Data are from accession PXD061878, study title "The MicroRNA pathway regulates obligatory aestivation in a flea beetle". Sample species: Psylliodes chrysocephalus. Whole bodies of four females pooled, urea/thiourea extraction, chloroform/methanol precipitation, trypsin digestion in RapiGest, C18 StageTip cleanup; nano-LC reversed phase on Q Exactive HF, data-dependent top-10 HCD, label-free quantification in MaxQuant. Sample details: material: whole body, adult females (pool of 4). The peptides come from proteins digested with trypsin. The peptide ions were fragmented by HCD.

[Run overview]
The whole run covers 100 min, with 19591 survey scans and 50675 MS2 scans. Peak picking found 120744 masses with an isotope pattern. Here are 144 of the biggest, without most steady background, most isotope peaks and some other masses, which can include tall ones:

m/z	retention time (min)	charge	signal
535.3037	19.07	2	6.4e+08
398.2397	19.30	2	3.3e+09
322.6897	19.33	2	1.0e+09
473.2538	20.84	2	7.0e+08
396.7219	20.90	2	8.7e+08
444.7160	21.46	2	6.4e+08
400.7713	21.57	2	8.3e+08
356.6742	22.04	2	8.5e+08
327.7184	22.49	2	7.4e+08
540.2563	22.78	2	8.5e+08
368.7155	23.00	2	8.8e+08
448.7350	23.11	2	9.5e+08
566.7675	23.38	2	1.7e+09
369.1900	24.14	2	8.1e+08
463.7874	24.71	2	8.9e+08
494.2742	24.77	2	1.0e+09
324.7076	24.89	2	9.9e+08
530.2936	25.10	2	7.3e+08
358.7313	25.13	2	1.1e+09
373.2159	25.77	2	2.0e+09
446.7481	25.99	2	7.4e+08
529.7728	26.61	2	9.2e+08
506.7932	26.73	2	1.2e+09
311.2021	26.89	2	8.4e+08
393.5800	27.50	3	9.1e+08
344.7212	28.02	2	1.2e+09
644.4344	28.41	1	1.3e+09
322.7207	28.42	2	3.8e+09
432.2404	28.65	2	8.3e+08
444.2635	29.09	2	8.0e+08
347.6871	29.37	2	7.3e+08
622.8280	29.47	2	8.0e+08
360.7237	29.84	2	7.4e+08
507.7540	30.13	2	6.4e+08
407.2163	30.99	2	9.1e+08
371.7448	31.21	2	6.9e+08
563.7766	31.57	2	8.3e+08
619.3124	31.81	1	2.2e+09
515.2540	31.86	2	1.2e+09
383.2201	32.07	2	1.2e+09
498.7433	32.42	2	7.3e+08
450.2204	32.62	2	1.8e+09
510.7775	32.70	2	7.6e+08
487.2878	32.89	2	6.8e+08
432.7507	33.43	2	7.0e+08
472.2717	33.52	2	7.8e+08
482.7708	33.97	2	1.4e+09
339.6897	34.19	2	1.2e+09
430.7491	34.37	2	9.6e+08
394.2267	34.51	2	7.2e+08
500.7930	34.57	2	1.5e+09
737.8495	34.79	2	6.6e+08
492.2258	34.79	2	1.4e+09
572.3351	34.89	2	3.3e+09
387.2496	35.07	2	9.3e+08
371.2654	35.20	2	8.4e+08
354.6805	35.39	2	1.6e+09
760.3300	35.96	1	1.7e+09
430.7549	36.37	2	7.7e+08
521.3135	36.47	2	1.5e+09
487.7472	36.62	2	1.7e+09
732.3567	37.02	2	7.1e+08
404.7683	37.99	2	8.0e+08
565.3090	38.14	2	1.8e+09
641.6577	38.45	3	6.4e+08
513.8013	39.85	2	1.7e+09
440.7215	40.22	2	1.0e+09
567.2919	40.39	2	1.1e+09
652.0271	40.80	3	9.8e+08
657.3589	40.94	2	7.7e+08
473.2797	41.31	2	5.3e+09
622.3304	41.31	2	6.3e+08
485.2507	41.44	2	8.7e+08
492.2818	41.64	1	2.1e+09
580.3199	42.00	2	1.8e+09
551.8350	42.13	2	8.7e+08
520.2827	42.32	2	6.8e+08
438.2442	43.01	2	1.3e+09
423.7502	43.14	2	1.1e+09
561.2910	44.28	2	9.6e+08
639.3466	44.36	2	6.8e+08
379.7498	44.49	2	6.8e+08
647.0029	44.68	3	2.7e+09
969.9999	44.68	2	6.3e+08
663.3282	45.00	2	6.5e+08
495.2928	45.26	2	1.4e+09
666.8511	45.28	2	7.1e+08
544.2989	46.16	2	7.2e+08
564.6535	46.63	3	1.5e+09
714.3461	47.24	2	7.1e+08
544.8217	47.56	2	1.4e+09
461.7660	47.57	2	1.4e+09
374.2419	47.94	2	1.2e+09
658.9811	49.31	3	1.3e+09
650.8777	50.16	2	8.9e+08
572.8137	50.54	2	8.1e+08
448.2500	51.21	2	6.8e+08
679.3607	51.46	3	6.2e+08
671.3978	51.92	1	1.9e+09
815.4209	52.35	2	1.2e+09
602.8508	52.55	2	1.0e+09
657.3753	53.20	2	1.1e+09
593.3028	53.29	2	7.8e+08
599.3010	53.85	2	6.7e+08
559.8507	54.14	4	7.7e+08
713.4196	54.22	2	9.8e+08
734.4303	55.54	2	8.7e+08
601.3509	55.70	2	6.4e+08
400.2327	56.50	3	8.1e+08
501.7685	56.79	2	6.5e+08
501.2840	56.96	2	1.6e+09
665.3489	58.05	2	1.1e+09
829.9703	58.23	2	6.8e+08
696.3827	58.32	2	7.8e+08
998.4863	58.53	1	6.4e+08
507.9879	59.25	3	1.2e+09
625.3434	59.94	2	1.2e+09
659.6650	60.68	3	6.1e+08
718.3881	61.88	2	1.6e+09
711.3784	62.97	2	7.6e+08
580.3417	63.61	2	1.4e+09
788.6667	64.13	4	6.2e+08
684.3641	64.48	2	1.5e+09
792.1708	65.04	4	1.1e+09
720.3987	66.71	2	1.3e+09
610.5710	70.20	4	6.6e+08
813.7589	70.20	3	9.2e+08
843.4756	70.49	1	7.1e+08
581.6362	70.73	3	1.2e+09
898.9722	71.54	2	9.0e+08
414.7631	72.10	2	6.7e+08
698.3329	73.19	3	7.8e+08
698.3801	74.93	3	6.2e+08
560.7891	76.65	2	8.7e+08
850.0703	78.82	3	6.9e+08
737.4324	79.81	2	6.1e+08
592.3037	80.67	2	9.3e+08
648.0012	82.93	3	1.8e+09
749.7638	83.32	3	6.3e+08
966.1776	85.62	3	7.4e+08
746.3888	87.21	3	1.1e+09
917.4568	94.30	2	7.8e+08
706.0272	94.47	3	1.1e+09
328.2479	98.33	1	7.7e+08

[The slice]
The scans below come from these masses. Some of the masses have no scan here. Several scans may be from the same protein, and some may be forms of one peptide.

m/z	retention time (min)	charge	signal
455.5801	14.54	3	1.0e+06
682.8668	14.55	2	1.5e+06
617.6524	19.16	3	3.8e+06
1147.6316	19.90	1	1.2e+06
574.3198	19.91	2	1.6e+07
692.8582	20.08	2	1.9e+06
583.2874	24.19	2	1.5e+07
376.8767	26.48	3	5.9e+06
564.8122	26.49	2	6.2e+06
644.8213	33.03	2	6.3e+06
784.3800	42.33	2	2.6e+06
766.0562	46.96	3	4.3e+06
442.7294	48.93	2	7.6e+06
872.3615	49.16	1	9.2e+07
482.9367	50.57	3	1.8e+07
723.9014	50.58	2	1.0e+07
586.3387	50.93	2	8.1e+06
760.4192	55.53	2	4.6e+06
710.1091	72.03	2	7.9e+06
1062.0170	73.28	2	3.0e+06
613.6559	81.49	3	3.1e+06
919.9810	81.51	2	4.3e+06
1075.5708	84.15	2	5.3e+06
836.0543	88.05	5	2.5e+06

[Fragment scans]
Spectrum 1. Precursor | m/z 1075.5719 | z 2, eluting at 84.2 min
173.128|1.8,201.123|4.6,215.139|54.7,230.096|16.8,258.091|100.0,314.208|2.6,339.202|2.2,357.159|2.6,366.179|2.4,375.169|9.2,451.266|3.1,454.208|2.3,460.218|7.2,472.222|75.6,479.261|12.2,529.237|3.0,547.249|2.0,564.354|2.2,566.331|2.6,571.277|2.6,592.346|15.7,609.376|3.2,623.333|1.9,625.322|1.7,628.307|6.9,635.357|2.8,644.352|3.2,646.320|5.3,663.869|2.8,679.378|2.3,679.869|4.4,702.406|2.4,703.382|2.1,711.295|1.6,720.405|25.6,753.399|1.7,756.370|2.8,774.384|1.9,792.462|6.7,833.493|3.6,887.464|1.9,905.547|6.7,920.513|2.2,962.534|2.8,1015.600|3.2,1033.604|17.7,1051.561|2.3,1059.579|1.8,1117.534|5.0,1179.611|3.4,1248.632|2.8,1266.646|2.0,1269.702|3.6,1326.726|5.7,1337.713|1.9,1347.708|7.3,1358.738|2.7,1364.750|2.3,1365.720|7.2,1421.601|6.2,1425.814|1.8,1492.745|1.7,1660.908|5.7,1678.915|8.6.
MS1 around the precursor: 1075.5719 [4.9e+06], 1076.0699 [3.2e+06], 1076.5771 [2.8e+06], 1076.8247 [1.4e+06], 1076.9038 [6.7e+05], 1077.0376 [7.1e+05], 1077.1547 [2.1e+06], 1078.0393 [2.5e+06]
Peak identities: 215.139 -> y2, 375.169 -> y3, 472.222 -> y4, 1117.534 -> y10, 201.123 -> b2, 314.208 -> b3, 679.378 -> b8, 792.462 -> b9, 905.547 -> b10, 1033.604 -> b11, 1364.750 -> b14, 1678.915 -> b17, 357.159 -> y3-H2O, 454.208 -> y4-H2O, 1015.600 -> b11-H2O, 1660.908 -> b17-H2O, 173.128 -> a2, 230.096 -> int PC(cam)-CO, 258.091 -> int PC(cam), 339.202 -> int IQP, 366.179 -> int PGPGG, 460.218 -> int QPSF, 479.261 -> int PGPGGI, 547.249 -> int PSFQS, 566.331 -> int PGGIIQ, 646.320 -> int PSFQSV
Ranking:
#1 SLLPGPGGIIQPSFQSVPC(cam)PV [0.99]
Protein: Glutamate synthase [NADH] (PSYICH_LOCUS5645, A0A9P0GCQ0)

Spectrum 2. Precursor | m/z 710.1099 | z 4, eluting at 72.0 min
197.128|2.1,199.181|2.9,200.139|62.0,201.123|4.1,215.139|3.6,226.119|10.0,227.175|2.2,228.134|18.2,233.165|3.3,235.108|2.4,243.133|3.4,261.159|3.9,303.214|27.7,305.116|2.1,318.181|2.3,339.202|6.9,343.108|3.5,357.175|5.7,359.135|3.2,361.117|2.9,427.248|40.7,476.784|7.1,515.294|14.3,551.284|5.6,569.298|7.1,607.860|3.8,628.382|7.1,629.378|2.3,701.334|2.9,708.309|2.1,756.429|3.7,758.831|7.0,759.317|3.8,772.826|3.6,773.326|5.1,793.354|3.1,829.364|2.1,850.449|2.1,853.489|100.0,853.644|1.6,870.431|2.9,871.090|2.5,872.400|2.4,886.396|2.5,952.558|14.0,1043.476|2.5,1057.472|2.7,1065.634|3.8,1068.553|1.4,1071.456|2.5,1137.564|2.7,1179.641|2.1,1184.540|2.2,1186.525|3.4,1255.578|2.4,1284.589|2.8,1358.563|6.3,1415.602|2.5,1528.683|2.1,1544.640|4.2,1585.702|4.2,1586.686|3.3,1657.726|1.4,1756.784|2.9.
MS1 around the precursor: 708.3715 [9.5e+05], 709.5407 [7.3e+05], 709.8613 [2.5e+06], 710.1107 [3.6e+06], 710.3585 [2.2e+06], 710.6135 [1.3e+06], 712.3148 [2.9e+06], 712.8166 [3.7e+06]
Peak identities: 303.214 -> y2, 515.294 -> y4, 628.382 -> y5, 756.429 -> y6, 853.489 -> y7, 427.248 -> y7^2, 952.558 -> y8, 476.784 -> y8^2, 1065.634 -> y9, 850.449 -> y14^2, 1068.553 -> y18^2, 870.431 -> y22^3, 228.134 -> b2, 357.175 -> b3, 701.334 -> b6, 1284.589 -> b11, 1528.683 -> b13, 1585.702 -> b14, 793.354 -> b14^2, 886.396 -> b15^2, 200.139 -> a2, 197.128 -> int VP, 199.181 -> int II-CO, 215.139 -> int IE-CO, 226.119 -> int PQ, 227.175 -> int II, 243.133 -> int IE, 339.202 -> int PQI, 343.108 -> int EC(cam)A-H2O, 359.135 -> int N(deam)GW, 361.117 -> int EC(cam)A, 551.284 -> int PQIPD
Ranking:
#1 NIEC(cam)AIIDHAFEN(deam)GWIVPQIPDKR as its M+1 isotope [0.90]
Protein: Glutamate synthase [NADH] (PSYICH_LOCUS5645, A0A9P0GCQ0)

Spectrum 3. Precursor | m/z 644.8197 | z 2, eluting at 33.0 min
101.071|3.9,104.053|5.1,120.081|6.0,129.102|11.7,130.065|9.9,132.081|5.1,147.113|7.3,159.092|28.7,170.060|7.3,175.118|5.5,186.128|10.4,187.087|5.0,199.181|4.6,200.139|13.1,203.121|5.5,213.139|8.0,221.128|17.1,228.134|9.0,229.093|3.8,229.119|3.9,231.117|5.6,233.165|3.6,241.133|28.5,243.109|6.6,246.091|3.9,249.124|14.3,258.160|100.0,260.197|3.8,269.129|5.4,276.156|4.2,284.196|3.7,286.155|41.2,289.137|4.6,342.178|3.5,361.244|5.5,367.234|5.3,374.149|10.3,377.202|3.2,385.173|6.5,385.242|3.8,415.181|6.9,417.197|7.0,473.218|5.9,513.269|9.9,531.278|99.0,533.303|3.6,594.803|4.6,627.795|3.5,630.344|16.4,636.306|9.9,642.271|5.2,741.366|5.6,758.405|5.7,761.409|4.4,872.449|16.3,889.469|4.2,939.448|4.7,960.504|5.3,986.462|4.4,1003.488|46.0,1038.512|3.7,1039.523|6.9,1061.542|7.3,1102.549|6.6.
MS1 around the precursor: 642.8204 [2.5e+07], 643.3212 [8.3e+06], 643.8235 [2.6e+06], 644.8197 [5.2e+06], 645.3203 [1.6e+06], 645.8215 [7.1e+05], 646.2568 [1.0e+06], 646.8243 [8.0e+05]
Peak identities: 147.113 -> y1, 276.156 -> y2, 377.202 -> y3, 531.278 -> y5, 630.344 -> y6, 758.405 -> y7, 872.449 -> y8, 1003.488 -> y9, 1102.549 -> y10, 286.155 -> b2, 417.197 -> b3, 129.102 -> y1-H2O, 513.269 -> y5-H2O, 986.462 -> y9-NH3, 642.271 -> b5-NH3, 258.160 -> a2, 636.306 -> precursor-NH3^2, 200.139 -> int QV-CO, 203.121 -> int VM-CO, 228.134 -> int QV, 231.117 -> int VM, 243.109 -> int NQ, 246.091 -> int MN, 342.178 -> int NQV, 374.149 -> int MNQ, 385.173 -> int PGTE, 473.218 -> int VMNQ, 101.071 -> immonium Q, 104.053 -> immonium M, 159.092 -> immonium W
Ranking:
#1 WVMNQVPGTEK [0.99]
Protein: Glutamate synthase [NADH] (PSYICH_LOCUS5645, A0A9P0GCQ0)

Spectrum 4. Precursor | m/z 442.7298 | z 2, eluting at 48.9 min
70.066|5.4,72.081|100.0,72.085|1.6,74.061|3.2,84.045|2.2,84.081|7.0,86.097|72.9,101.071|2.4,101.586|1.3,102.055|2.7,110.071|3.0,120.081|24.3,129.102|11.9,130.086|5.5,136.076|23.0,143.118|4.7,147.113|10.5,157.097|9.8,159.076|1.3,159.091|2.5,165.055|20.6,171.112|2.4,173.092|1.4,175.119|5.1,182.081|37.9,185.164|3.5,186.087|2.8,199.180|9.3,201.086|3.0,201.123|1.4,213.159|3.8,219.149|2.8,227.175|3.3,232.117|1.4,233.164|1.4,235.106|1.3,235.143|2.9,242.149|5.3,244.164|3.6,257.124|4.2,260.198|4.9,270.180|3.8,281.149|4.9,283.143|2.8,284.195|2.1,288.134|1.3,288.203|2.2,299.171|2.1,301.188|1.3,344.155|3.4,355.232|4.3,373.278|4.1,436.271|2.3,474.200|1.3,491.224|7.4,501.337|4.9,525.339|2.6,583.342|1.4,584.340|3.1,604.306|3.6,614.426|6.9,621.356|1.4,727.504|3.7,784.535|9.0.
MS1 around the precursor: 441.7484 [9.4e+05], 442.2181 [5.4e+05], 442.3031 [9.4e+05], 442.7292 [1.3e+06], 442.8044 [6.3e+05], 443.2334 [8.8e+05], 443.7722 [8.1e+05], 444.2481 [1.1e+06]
Peak identities: -
Ranking: none found

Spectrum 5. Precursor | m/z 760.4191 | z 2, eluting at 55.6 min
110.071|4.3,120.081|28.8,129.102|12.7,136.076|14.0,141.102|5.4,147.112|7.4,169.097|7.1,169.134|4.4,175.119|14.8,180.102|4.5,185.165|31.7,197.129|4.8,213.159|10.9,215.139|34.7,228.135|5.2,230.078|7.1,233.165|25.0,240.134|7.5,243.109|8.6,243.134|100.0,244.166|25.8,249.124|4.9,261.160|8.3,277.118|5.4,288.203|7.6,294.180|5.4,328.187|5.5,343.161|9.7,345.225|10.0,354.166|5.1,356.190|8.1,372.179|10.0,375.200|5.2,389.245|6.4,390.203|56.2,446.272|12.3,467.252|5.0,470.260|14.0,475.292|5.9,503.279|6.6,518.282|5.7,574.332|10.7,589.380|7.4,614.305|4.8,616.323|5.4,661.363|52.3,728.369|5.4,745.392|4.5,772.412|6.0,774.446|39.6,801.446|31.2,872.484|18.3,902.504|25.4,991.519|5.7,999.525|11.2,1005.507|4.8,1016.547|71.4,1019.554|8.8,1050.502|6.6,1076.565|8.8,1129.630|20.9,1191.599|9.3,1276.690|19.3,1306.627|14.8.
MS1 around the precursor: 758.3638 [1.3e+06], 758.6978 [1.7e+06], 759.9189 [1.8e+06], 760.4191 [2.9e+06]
Peak identities: 175.119 -> y1, 288.203 -> y2, 345.225 -> y3, 446.272 -> y4, 574.332 -> y5, 661.363 -> y6, 774.446 -> y7, 902.504 -> y8, 1016.547 -> y9, 1129.630 -> y10, 1276.690 -> y11, 243.134 -> b2, 390.203 -> b3, 745.392 -> b6, 999.525 -> y9-NH3, 215.139 -> a2, 228.135 -> int IN, 233.165 -> int FI-CO, 243.109 -> int NQ, 249.124 -> int EF-CO, 261.160 -> int FI, 277.118 -> int EF, 356.190 -> int INQ, 375.200 -> int FIN, 120.081 -> immonium F
Ranking:
#1 IEFINQLSQTGLR as its M+1 isotope [0.90]

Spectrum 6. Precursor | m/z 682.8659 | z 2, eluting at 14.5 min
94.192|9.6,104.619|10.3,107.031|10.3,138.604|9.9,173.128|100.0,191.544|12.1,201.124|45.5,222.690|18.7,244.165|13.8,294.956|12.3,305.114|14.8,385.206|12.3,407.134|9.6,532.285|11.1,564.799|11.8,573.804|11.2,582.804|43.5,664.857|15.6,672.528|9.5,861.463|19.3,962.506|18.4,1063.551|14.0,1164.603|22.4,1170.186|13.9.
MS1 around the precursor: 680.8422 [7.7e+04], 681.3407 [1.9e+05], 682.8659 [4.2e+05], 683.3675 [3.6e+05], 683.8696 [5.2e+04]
Peak identities: 244.165 -> y2, 861.463 -> y8, 962.506 -> y9, 1063.551 -> y10, 532.285 -> y10^2, 1164.603 -> y11, 582.804 -> y11^2, 201.124 -> b2, 573.804 -> y11-H2O^2, 385.206 -> b4-H2O, 173.128 -> a2
Ranking:
#1 SITTTTTTGEKPK [0.90]
Protein: H15 domain-containing protein (PSYICH_LOCUS8053, A0A9P0CQA8)

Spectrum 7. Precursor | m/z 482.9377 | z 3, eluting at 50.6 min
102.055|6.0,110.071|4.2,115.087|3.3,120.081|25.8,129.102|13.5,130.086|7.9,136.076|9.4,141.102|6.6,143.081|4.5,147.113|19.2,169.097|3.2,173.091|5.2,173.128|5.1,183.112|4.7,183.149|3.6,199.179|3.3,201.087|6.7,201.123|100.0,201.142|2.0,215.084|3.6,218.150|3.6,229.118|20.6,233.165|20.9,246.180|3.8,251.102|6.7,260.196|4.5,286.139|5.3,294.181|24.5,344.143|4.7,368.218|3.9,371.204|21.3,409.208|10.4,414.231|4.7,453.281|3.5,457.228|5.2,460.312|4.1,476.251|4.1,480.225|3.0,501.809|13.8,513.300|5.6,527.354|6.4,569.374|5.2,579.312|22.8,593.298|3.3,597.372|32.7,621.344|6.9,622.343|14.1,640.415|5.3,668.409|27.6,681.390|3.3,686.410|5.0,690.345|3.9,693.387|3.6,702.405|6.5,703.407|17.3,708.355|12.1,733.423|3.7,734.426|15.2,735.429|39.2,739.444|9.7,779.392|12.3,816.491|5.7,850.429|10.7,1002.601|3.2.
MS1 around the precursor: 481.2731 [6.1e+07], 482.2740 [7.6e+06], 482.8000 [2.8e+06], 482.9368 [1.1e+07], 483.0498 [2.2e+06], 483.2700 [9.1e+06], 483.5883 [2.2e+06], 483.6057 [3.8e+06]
Peak identities: 147.113 -> y1, 294.181 -> y2, 409.208 -> y3, 579.312 -> y5, 708.355 -> y6, 779.392 -> y7, 850.429 -> y8, 371.204 -> b3, 597.372 -> b5, 668.409 -> b6, 739.444 -> b7, 129.102 -> y1-H2O, 130.086 -> y1-NH3, 690.345 -> y6-H2O, 120.081 -> b2-NH3^2, 569.374 -> a5, 640.415 -> a6, 286.139 -> int GID, 102.055 -> immonium E
Ranking:
#1 RVDLLAAEGIDFK [0.99]
Protein: Glutamate synthase [NADH] (PSYICH_LOCUS5645, A0A9P0GCQ0)

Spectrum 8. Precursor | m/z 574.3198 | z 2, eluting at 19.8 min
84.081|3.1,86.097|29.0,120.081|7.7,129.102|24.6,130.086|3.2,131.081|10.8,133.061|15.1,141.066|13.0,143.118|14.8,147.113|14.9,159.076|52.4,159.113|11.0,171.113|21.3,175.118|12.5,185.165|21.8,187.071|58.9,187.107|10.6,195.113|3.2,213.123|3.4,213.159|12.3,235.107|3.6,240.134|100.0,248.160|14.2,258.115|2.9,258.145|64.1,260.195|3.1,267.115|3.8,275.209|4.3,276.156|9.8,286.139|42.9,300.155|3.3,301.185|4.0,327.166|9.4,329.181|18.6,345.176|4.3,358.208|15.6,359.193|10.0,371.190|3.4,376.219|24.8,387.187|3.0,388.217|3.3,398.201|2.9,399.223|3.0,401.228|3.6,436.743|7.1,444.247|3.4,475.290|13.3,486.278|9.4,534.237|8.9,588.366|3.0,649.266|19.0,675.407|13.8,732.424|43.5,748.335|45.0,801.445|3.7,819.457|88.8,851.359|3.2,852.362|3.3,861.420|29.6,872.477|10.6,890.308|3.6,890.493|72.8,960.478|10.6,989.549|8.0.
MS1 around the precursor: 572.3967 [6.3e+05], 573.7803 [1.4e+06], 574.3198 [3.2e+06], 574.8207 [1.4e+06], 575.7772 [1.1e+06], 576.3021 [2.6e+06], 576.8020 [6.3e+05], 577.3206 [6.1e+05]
Peak identities: 147.113 -> y1, 248.160 -> y2, 376.219 -> y3, 475.290 -> y4, 588.366 -> y5, 675.407 -> y6, 732.424 -> y7, 819.457 -> y8, 890.493 -> y9, 159.076 -> b2, 258.145 -> b3, 329.181 -> b4, 129.102 -> y1-H2O, 130.086 -> y1-NH3, 358.208 -> y3-H2O, 359.193 -> y3-NH3, 801.445 -> y8-H2O, 401.228 -> y8-H2O^2, 872.477 -> y9-H2O, 436.743 -> y9-H2O^2, 486.278 -> y10-H2O^2, 141.066 -> b2-H2O, 240.134 -> b3-H2O, 398.201 -> b5-H2O, 131.081 -> a2, 301.185 -> a4, 143.118 -> int VA-CO, 159.113 -> int SV-CO, 171.113 -> int VA, 185.165 -> int LV-CO, 187.107 -> int SV, 213.159 -> int LV, 345.176 -> int SVAS, 84.081 -> immonium K-NH3, 86.097 -> immonium L/I
Ranking:
#1 ASVASGSLVQTK [0.99]
Protein: H15 domain-containing protein (PSYICH_LOCUS8053, A0A9P0CQA8)

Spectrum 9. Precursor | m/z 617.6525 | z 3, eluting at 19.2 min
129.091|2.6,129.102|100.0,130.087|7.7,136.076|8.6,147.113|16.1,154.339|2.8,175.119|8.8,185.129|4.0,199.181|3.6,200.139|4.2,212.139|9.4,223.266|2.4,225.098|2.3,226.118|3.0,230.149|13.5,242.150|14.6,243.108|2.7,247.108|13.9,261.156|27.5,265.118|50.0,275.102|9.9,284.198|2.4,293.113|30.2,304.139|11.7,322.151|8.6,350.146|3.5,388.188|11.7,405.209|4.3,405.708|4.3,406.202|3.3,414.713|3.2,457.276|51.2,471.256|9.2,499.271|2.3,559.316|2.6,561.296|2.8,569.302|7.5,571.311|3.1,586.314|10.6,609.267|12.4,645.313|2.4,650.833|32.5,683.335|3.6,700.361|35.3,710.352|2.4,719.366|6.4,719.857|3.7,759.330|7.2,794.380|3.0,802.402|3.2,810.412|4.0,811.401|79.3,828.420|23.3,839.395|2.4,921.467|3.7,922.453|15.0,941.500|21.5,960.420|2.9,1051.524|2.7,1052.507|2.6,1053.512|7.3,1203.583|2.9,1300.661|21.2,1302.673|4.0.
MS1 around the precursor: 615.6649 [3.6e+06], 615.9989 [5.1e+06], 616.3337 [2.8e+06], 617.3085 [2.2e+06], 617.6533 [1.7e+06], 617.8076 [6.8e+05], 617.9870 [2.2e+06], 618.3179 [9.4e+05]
Peak identities: 147.113 -> y1, 559.316 -> y5, 1203.583 -> y11, 1300.661 -> y12, 650.833 -> y12^2, 719.366 -> y13^2, 811.401 -> y15^2, 230.149 -> b2, 129.102 -> y1-H2O, 130.087 -> y1-NH3, 710.352 -> y13-H2O^2, 802.402 -> y15-H2O^2, 212.139 -> b2-H2O, 828.420 -> b8-H2O, 304.139 -> int PSH-H2O, 322.151 -> int PSH
Ranking:
#1 TKPSHPPTSEMVNNAIK [0.90]
Protein: H15 domain-containing protein (PSYICH_LOCUS8053, A0A9P0CQA8)

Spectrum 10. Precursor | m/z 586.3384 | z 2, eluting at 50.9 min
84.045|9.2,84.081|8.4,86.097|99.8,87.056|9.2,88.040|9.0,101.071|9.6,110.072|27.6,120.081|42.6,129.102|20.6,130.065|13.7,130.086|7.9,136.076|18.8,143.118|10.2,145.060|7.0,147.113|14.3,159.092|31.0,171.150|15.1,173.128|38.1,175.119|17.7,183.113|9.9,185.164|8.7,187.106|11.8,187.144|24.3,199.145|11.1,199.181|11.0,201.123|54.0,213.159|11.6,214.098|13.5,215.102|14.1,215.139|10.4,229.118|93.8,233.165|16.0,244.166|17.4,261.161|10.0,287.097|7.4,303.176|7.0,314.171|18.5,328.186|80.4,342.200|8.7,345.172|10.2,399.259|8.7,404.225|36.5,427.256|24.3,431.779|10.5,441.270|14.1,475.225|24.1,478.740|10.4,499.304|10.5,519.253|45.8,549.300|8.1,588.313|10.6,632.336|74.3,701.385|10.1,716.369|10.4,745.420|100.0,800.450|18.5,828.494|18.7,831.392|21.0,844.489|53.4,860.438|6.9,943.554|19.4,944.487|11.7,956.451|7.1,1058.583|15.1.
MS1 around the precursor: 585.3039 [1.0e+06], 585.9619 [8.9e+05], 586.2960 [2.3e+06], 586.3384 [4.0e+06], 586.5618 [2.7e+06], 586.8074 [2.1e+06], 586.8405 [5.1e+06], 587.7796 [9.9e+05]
Peak identities: 175.119 -> y1, 303.176 -> y3, 404.225 -> y4, 519.253 -> y5, 632.336 -> y6, 745.420 -> y7, 844.489 -> y8, 943.554 -> y9, 1058.583 -> y10, 229.118 -> b2, 328.186 -> b3, 427.256 -> b4, 201.123 -> a2, 399.259 -> a4, 171.150 -> int VV-CO, 185.164 -> int VL-CO, 187.106 -> int DV-CO, 199.145 -> int VV, 213.159 -> int VL, 215.102 -> int DV, 314.171 -> int DVV, 342.200 -> int LID, 441.270 -> int VLID, 86.097 -> immonium L/I, 88.040 -> immonium D
Ranking:
#1 IDVVLIDTAGR [0.99]
Protein: SRP54-type proteins GTP-binding domain-containing protein (PSYICH_LOCUS11466, A0A9P0D5N0)

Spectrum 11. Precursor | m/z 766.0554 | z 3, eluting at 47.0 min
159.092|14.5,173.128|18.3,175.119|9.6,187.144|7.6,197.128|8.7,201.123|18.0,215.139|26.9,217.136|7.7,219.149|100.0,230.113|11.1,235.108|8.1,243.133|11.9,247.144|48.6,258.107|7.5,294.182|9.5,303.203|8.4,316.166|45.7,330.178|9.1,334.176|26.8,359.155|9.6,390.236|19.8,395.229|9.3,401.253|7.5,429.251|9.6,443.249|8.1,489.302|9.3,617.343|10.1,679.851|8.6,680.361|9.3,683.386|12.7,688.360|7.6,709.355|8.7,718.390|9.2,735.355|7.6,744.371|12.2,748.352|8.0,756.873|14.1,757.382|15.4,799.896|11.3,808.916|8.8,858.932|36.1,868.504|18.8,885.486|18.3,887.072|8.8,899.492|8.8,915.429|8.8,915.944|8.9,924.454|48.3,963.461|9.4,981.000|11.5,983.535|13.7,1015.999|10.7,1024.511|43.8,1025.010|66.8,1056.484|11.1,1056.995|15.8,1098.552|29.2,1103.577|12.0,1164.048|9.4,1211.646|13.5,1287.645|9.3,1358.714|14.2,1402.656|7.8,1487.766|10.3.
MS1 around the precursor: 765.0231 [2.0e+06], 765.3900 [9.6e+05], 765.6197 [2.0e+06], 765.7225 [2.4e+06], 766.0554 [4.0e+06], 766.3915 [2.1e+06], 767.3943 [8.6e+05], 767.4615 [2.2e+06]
Peak identities: 303.203 -> y3, 390.236 -> y4, 489.302 -> y5, 683.386 -> y7, 868.504 -> y9, 983.535 -> y10, 1098.552 -> y11, 1211.646 -> y12, 1358.714 -> y13, 679.851 -> y13^2, 1487.766 -> y14, 744.371 -> y14^2, 858.932 -> y16^2, 924.454 -> y17^2, 981.000 -> y18^2, 1024.511 -> y19^2, 247.144 -> b2, 334.176 -> b3, 1025.010 -> b19^2, 799.896 -> y15-NH3^2, 915.944 -> y17-NH3^2, 316.166 -> b3-H2O, 429.251 -> b4-H2O, 1015.999 -> b19-H2O^2, 219.149 -> a2, 173.128 -> int SI-CO, 201.123 -> int SI, 230.113 -> int TQ, 235.108 -> int FS, 258.107 -> int QE, 359.155 -> int TQE
Ranking:
#1 VFSIMTQEFLDDGKGHVSGVK as its M+2 isotope [0.99]
Protein: Glutamate synthase [NADH] (PSYICH_LOCUS5645, A0A9P0GCQ0)

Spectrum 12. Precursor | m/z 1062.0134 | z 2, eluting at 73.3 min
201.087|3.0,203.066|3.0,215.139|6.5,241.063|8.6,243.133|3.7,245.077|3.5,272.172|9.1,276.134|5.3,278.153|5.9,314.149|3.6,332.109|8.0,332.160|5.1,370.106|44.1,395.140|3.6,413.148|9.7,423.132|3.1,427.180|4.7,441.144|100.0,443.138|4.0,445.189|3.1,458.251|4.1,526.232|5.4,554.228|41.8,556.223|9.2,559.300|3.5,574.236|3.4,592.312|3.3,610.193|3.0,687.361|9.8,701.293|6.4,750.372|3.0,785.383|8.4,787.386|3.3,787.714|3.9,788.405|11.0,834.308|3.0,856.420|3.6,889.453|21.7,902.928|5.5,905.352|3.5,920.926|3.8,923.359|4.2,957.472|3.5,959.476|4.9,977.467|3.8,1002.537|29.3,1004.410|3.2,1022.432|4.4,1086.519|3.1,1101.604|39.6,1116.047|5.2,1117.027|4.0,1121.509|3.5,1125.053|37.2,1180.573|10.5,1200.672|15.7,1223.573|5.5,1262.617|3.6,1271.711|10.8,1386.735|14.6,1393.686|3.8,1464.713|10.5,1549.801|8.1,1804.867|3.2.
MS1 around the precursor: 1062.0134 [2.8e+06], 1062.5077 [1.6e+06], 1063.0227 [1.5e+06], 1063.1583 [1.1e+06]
Peak identities: 272.172 -> y2, 458.251 -> y3, 559.300 -> y4, 687.361 -> y6, 788.405 -> y7, 889.453 -> y8, 1002.537 -> y9, 1101.604 -> y10, 1200.672 -> y11, 1271.711 -> y12, 1386.735 -> y13, 1549.801 -> y14, 243.133 -> b2, 445.189 -> b4, 574.236 -> b5, 923.359 -> b8, 1022.432 -> b9, 1121.509 -> b10, 427.180 -> b4-H2O, 556.223 -> b5-H2O, 834.308 -> b7-H2O, 905.352 -> b8-H2O, 215.139 -> a2, 332.109 -> int SDE
Ranking:
#1 ELSDEYDAVVLTTGATWPR [0.99]
Protein: Glutamate synthase [NADH] (PSYICH_LOCUS5645, A0A9P0GCQ0)

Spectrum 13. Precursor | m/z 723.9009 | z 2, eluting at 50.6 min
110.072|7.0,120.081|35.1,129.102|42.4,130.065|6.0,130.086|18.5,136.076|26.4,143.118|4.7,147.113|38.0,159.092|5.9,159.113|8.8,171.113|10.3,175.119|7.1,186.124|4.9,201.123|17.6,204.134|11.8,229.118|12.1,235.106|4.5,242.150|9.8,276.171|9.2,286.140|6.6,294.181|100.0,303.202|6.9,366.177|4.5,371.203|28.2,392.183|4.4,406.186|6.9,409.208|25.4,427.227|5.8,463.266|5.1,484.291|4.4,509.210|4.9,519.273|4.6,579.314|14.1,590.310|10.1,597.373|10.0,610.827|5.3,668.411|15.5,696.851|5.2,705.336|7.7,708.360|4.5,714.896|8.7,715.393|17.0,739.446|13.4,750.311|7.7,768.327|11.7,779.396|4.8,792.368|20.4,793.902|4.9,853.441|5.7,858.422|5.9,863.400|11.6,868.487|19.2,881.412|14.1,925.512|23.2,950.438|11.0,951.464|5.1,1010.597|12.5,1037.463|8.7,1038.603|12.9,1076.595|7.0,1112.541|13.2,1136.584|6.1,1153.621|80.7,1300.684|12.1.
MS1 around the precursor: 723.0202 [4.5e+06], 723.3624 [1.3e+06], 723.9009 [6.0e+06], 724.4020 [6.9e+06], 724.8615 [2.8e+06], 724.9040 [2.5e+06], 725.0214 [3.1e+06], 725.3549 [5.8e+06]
Same neutral mass as scan 7, at another charge and at about the same time. The peaks in common include that scan's b6, b7, y1, y2, y3, y5, y6 and y7.
Peak identities: 147.113 -> y1, 294.181 -> y2, 409.208 -> y3, 579.314 -> y5, 708.360 -> y6, 779.396 -> y7, 1076.595 -> y10, 371.203 -> b3, 484.291 -> b4, 597.373 -> b5, 668.411 -> b6, 739.446 -> b7, 868.487 -> b8, 925.512 -> b9, 1038.603 -> b10, 1153.621 -> b11, 1300.684 -> b12, 129.102 -> y1-H2O, 130.086 -> y1-NH3, 276.171 -> y2-H2O, 392.183 -> y3-NH3, 1136.584 -> b11-NH3, 1010.597 -> a10, 714.896 -> precursor-H2O^2, 715.393 -> precursor-NH3^2, 143.118 -> int GI-CO, 171.113 -> int GI, 201.123 -> int DL-CO, 229.118 -> int DL, 286.140 -> int GID, 120.081 -> immonium F
Ranking:
#1 RVDLLAAEGIDFK [0.99]
Protein: Glutamate synthase [NADH] (PSYICH_LOCUS5645, A0A9P0GCQ0)
Probably mixed in: NQHESTALLSVEGTTSKPESWFYVGK, 4+, precursor 724.61. Ions: 204.134 -> y2, 303.202 -> y3, 509.210 -> b4, 768.327 -> b7, 881.412 -> b8, 1112.541 -> y9

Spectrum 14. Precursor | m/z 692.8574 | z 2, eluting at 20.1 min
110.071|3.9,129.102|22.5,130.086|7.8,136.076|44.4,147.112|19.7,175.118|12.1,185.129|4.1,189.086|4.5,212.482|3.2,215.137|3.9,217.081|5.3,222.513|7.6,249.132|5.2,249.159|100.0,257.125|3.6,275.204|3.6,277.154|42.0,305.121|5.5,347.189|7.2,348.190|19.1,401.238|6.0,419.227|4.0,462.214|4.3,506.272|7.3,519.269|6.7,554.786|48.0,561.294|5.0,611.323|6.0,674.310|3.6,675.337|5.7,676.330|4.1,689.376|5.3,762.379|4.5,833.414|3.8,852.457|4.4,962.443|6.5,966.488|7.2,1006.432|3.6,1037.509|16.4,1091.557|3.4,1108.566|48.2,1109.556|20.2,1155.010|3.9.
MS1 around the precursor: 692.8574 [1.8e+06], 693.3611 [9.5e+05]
Peak identities: 147.112 -> y1, 347.189 -> y3, 462.214 -> y4, 561.294 -> y5, 689.376 -> y6, 852.457 -> y7, 966.488 -> y8, 1037.509 -> y9, 519.269 -> y9^2, 1108.566 -> y10, 554.786 -> y10^2, 611.323 -> y11^2, 277.154 -> b2, 348.190 -> b3, 419.227 -> b4, 1109.556 -> b10, 129.102 -> y1-H2O, 130.086 -> y1-NH3, 1091.557 -> b10-H2O, 249.159 -> a2, 185.129 -> int IA, 257.125 -> int AAN, 136.076 -> immonium Y
Ranking:
#1 YIAANYKVDAEK [0.99]
Protein: H15 domain-containing protein (PSYICH_LOCUS8053, A0A9P0CQA8)

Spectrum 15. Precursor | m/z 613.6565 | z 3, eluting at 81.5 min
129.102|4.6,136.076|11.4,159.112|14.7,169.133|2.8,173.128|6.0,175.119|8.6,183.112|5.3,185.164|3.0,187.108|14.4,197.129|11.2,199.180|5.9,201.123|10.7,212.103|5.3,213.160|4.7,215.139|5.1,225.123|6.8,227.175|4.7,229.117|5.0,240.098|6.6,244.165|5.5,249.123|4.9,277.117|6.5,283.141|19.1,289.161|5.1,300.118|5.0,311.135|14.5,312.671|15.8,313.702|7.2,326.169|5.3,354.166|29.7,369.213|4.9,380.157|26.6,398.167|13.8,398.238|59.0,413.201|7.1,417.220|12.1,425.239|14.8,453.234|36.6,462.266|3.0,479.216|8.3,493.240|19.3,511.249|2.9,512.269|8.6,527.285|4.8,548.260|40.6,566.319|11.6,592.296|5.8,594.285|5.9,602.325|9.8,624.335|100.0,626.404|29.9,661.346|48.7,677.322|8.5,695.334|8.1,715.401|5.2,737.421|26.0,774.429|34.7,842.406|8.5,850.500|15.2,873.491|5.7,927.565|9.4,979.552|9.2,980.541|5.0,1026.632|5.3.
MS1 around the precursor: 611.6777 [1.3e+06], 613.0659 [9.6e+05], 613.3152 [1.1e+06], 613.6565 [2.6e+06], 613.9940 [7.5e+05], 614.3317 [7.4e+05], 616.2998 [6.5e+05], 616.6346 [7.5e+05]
Peak identities: 244.165 -> y2, 398.238 -> y4, 527.285 -> y5, 624.335 -> y6, 312.671 -> y6^2, 737.421 -> y7, 369.213 -> y7^2, 850.500 -> y8, 979.552 -> y9, 240.098 -> b3, 311.135 -> b4, 398.167 -> b5, 511.249 -> b6, 129.102 -> y1-H2O, 380.157 -> b5-H2O, 493.240 -> b6-H2O, 594.285 -> b7-H2O, 695.334 -> b8-H2O, 842.406 -> b9-H2O, 212.103 -> a3, 283.141 -> a4, 173.128 -> int SI-CO, 183.112 -> int SI-H2O, 197.129 -> int IT-H2O, 199.180 -> int IL-CO, 201.123 -> int SI, 215.139 -> int IT, 227.175 -> int IL, 249.123 -> int TF, 277.117 -> int FE, 479.216 -> int TTFE
Ranking:
#1 (pyro)-QGAASITTFEILPEPGPK [0.99]
Protein: Glutamate synthase [NADH] (PSYICH_LOCUS5645, A0A9P0GCQ0)

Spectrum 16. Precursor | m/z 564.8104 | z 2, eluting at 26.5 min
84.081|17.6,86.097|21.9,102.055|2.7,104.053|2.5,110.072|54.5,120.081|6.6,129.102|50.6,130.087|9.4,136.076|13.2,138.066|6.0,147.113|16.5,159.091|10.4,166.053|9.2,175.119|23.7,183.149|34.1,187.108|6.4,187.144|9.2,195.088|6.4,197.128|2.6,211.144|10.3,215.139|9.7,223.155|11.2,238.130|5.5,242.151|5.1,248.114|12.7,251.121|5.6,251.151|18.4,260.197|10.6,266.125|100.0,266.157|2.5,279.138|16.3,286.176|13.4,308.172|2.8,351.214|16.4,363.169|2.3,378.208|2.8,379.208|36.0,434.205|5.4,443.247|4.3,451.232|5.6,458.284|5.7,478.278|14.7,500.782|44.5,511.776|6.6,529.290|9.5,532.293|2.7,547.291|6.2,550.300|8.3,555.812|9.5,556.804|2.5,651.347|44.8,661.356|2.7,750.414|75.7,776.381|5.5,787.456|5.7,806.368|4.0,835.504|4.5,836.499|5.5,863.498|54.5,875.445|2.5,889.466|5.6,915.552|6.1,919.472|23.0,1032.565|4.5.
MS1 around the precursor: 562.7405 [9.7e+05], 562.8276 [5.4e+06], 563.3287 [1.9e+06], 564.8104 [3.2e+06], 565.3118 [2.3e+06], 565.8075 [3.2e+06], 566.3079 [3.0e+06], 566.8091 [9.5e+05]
Peak identities: 175.119 -> y1, 451.232 -> y3, 550.300 -> y4, 651.347 -> y5, 750.414 -> y6, 863.498 -> y7, 500.782 -> y8^2, 529.290 -> y9^2, 266.125 -> b3, 379.208 -> b4, 478.278 -> b5, 434.205 -> y3-NH3, 532.293 -> y4-H2O, 248.114 -> b3-H2O, 238.130 -> a3, 351.214 -> a4, 555.812 -> precursor-H2O^2, 195.088 -> int GH, 223.155 -> int HL-CO, 251.151 -> int HL, 308.172 -> int GHL, 86.097 -> immonium L/I, 102.055 -> immonium E, 110.072 -> immonium H, 120.081 -> immonium F
Ranking:
#1 AGHLVTVFER [0.99]
Protein: Glutamate synthase [NADH] (PSYICH_LOCUS5645, A0A9P0GCQ0)

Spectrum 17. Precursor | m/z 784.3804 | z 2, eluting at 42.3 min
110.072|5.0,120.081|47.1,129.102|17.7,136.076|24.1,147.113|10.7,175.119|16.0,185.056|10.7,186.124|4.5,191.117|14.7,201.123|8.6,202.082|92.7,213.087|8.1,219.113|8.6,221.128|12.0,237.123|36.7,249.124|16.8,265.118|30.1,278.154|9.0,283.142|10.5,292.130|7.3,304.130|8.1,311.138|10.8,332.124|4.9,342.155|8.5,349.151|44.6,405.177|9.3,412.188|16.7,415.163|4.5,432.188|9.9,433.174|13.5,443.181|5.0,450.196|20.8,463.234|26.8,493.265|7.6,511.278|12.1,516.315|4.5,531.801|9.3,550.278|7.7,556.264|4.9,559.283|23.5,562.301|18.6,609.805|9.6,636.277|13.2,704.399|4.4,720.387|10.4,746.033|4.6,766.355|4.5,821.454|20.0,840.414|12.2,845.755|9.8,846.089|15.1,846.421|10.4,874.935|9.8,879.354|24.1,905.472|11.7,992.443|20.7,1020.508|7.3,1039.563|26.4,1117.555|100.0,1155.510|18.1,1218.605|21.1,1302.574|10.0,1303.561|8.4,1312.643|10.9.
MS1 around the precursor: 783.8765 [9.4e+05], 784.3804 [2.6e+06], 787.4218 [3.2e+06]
Peak identities: 147.113 -> y1, 278.154 -> y2, 463.234 -> y4, 562.301 -> y5, 905.472 -> y8, 1020.508 -> y9, 1117.555 -> y10, 559.283 -> y10^2, 1218.605 -> y11, 609.805 -> y11^2, 202.082 -> b2, 349.151 -> b3, 450.196 -> b4, 129.102 -> y1-H2O, 550.278 -> y10-H2O^2, 185.056 -> b2-NH3, 332.124 -> b3-NH3, 432.188 -> b4-H2O, 433.174 -> b4-NH3, 213.087 -> int PD, 221.128 -> int FT-CO, 249.124 -> int FT, 443.181 -> int PDTE, 556.264 -> int PDTEI, 120.081 -> immonium F
Ranking:
#1 SNFTPDTEIVGQMK as its M+1 isotope [0.99]
Protein: SRP54-type proteins GTP-binding domain-containing protein (PSYICH_LOCUS11466, A0A9P0D5N0)

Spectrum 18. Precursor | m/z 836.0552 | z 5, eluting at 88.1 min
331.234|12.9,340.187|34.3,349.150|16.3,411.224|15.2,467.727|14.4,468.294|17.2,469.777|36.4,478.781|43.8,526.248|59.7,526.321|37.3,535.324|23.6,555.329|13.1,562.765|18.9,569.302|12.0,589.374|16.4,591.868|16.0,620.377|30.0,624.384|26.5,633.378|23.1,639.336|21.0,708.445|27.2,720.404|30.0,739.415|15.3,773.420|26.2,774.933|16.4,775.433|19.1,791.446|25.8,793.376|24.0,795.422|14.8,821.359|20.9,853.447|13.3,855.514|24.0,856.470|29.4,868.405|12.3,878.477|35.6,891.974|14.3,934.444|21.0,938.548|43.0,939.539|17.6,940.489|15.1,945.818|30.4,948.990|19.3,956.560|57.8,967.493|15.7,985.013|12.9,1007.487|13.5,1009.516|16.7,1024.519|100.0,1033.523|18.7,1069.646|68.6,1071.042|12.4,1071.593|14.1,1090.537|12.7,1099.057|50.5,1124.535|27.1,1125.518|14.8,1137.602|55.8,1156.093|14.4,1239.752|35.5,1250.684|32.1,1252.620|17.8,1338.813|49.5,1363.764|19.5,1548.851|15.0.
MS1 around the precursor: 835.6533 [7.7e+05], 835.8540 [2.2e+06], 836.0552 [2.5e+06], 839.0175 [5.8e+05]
Peak identities: -
Ranking: unassigned

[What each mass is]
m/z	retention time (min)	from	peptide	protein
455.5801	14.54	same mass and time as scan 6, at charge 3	SITTTTTTGEKPK	H15 domain-containing protein (A0A9P0CQA8)
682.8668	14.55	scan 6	SITTTTTTGEKPK	H15 domain-containing protein (A0A9P0CQA8)
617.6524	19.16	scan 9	TKPSHPPTSEMVNNAIK	H15 domain-containing protein (A0A9P0CQA8)
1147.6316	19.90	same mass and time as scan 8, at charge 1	ASVASGSLVQTK	H15 domain-containing protein (A0A9P0CQA8)
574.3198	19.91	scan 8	ASVASGSLVQTK	H15 domain-containing protein (A0A9P0CQA8)
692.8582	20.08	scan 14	YIAANYKVDAEK	H15 domain-containing protein (A0A9P0CQA8)
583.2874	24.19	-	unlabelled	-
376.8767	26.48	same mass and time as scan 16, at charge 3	AGHLVTVFER	Glutamate synthase [NADH] (A0A9P0GCQ0)
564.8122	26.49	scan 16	AGHLVTVFER	Glutamate synthase [NADH] (A0A9P0GCQ0)
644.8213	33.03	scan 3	WVMNQVPGTEK	Glutamate synthase [NADH] (A0A9P0GCQ0)
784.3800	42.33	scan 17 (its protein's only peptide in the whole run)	SNFTPDTEIVGQMK as its M+1 isotope	SRP54-type proteins GTP-binding domain-containing protein (A0A9P0D5N0) (rests on one peptide)
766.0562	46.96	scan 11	VFSIMTQEFLDDGKGHVSGVK as its M+2 isotope	Glutamate synthase [NADH] (A0A9P0GCQ0)
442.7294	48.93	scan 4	unlabelled	-
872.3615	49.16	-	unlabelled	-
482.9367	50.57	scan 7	RVDLLAAEGIDFK	Glutamate synthase [NADH] (A0A9P0GCQ0)
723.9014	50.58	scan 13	RVDLLAAEGIDFK	Glutamate synthase [NADH] (A0A9P0GCQ0)
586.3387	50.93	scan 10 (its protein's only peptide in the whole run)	IDVVLIDTAGR	SRP54-type proteins GTP-binding domain-containing protein (A0A9P0D5N0) (rests on one peptide)
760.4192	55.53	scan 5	IEFINQLSQTGLR as its M+1 isotope	-
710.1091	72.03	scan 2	NIEC(cam)AIIDHAFEN(deam)GWIVPQIPDKR as its M+1 isotope	Glutamate synthase [NADH] (A0A9P0GCQ0)
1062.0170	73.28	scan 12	ELSDEYDAVVLTTGATWPR	Glutamate synthase [NADH] (A0A9P0GCQ0)
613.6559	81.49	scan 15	(pyro)-QGAASITTFEILPEPGPK	Glutamate synthase [NADH] (A0A9P0GCQ0)
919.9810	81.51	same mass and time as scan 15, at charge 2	(pyro)-QGAASITTFEILPEPGPK	Glutamate synthase [NADH] (A0A9P0GCQ0)
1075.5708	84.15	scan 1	SLLPGPGGIIQPSFQSVPC(cam)PV	Glutamate synthase [NADH] (A0A9P0GCQ0)
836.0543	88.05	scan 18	unlabelled	-

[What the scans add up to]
- Scans 1, 2, 3, 7, 11, 12, 13, 15 and 16: 8 peptides of Glutamate synthase [NADH] (PSYICH_LOCUS5645, A0A9P0GCQ0). These scans cover residues 1658-1681, 1705-1714, 1739-1751, 1764-1782, 1842-1859, 1892-1912, 1926-1936 and 2018-2038 of its 2038 residues.
- Scans 6, 8, 9 and 14: 4 peptides of H15 domain-containing protein (PSYICH_LOCUS8053, A0A9P0CQA8). These scans cover residues 36-52, 68-79, 90-101 and 144-156 of its 243 residues.
- Scans 10 and 17: 2 peptides of SRP54-type proteins GTP-binding domain-containing protein (PSYICH_LOCUS11466, A0A9P0D5N0). These scans cover residues 259-272 and 503-513 of its 626 residues.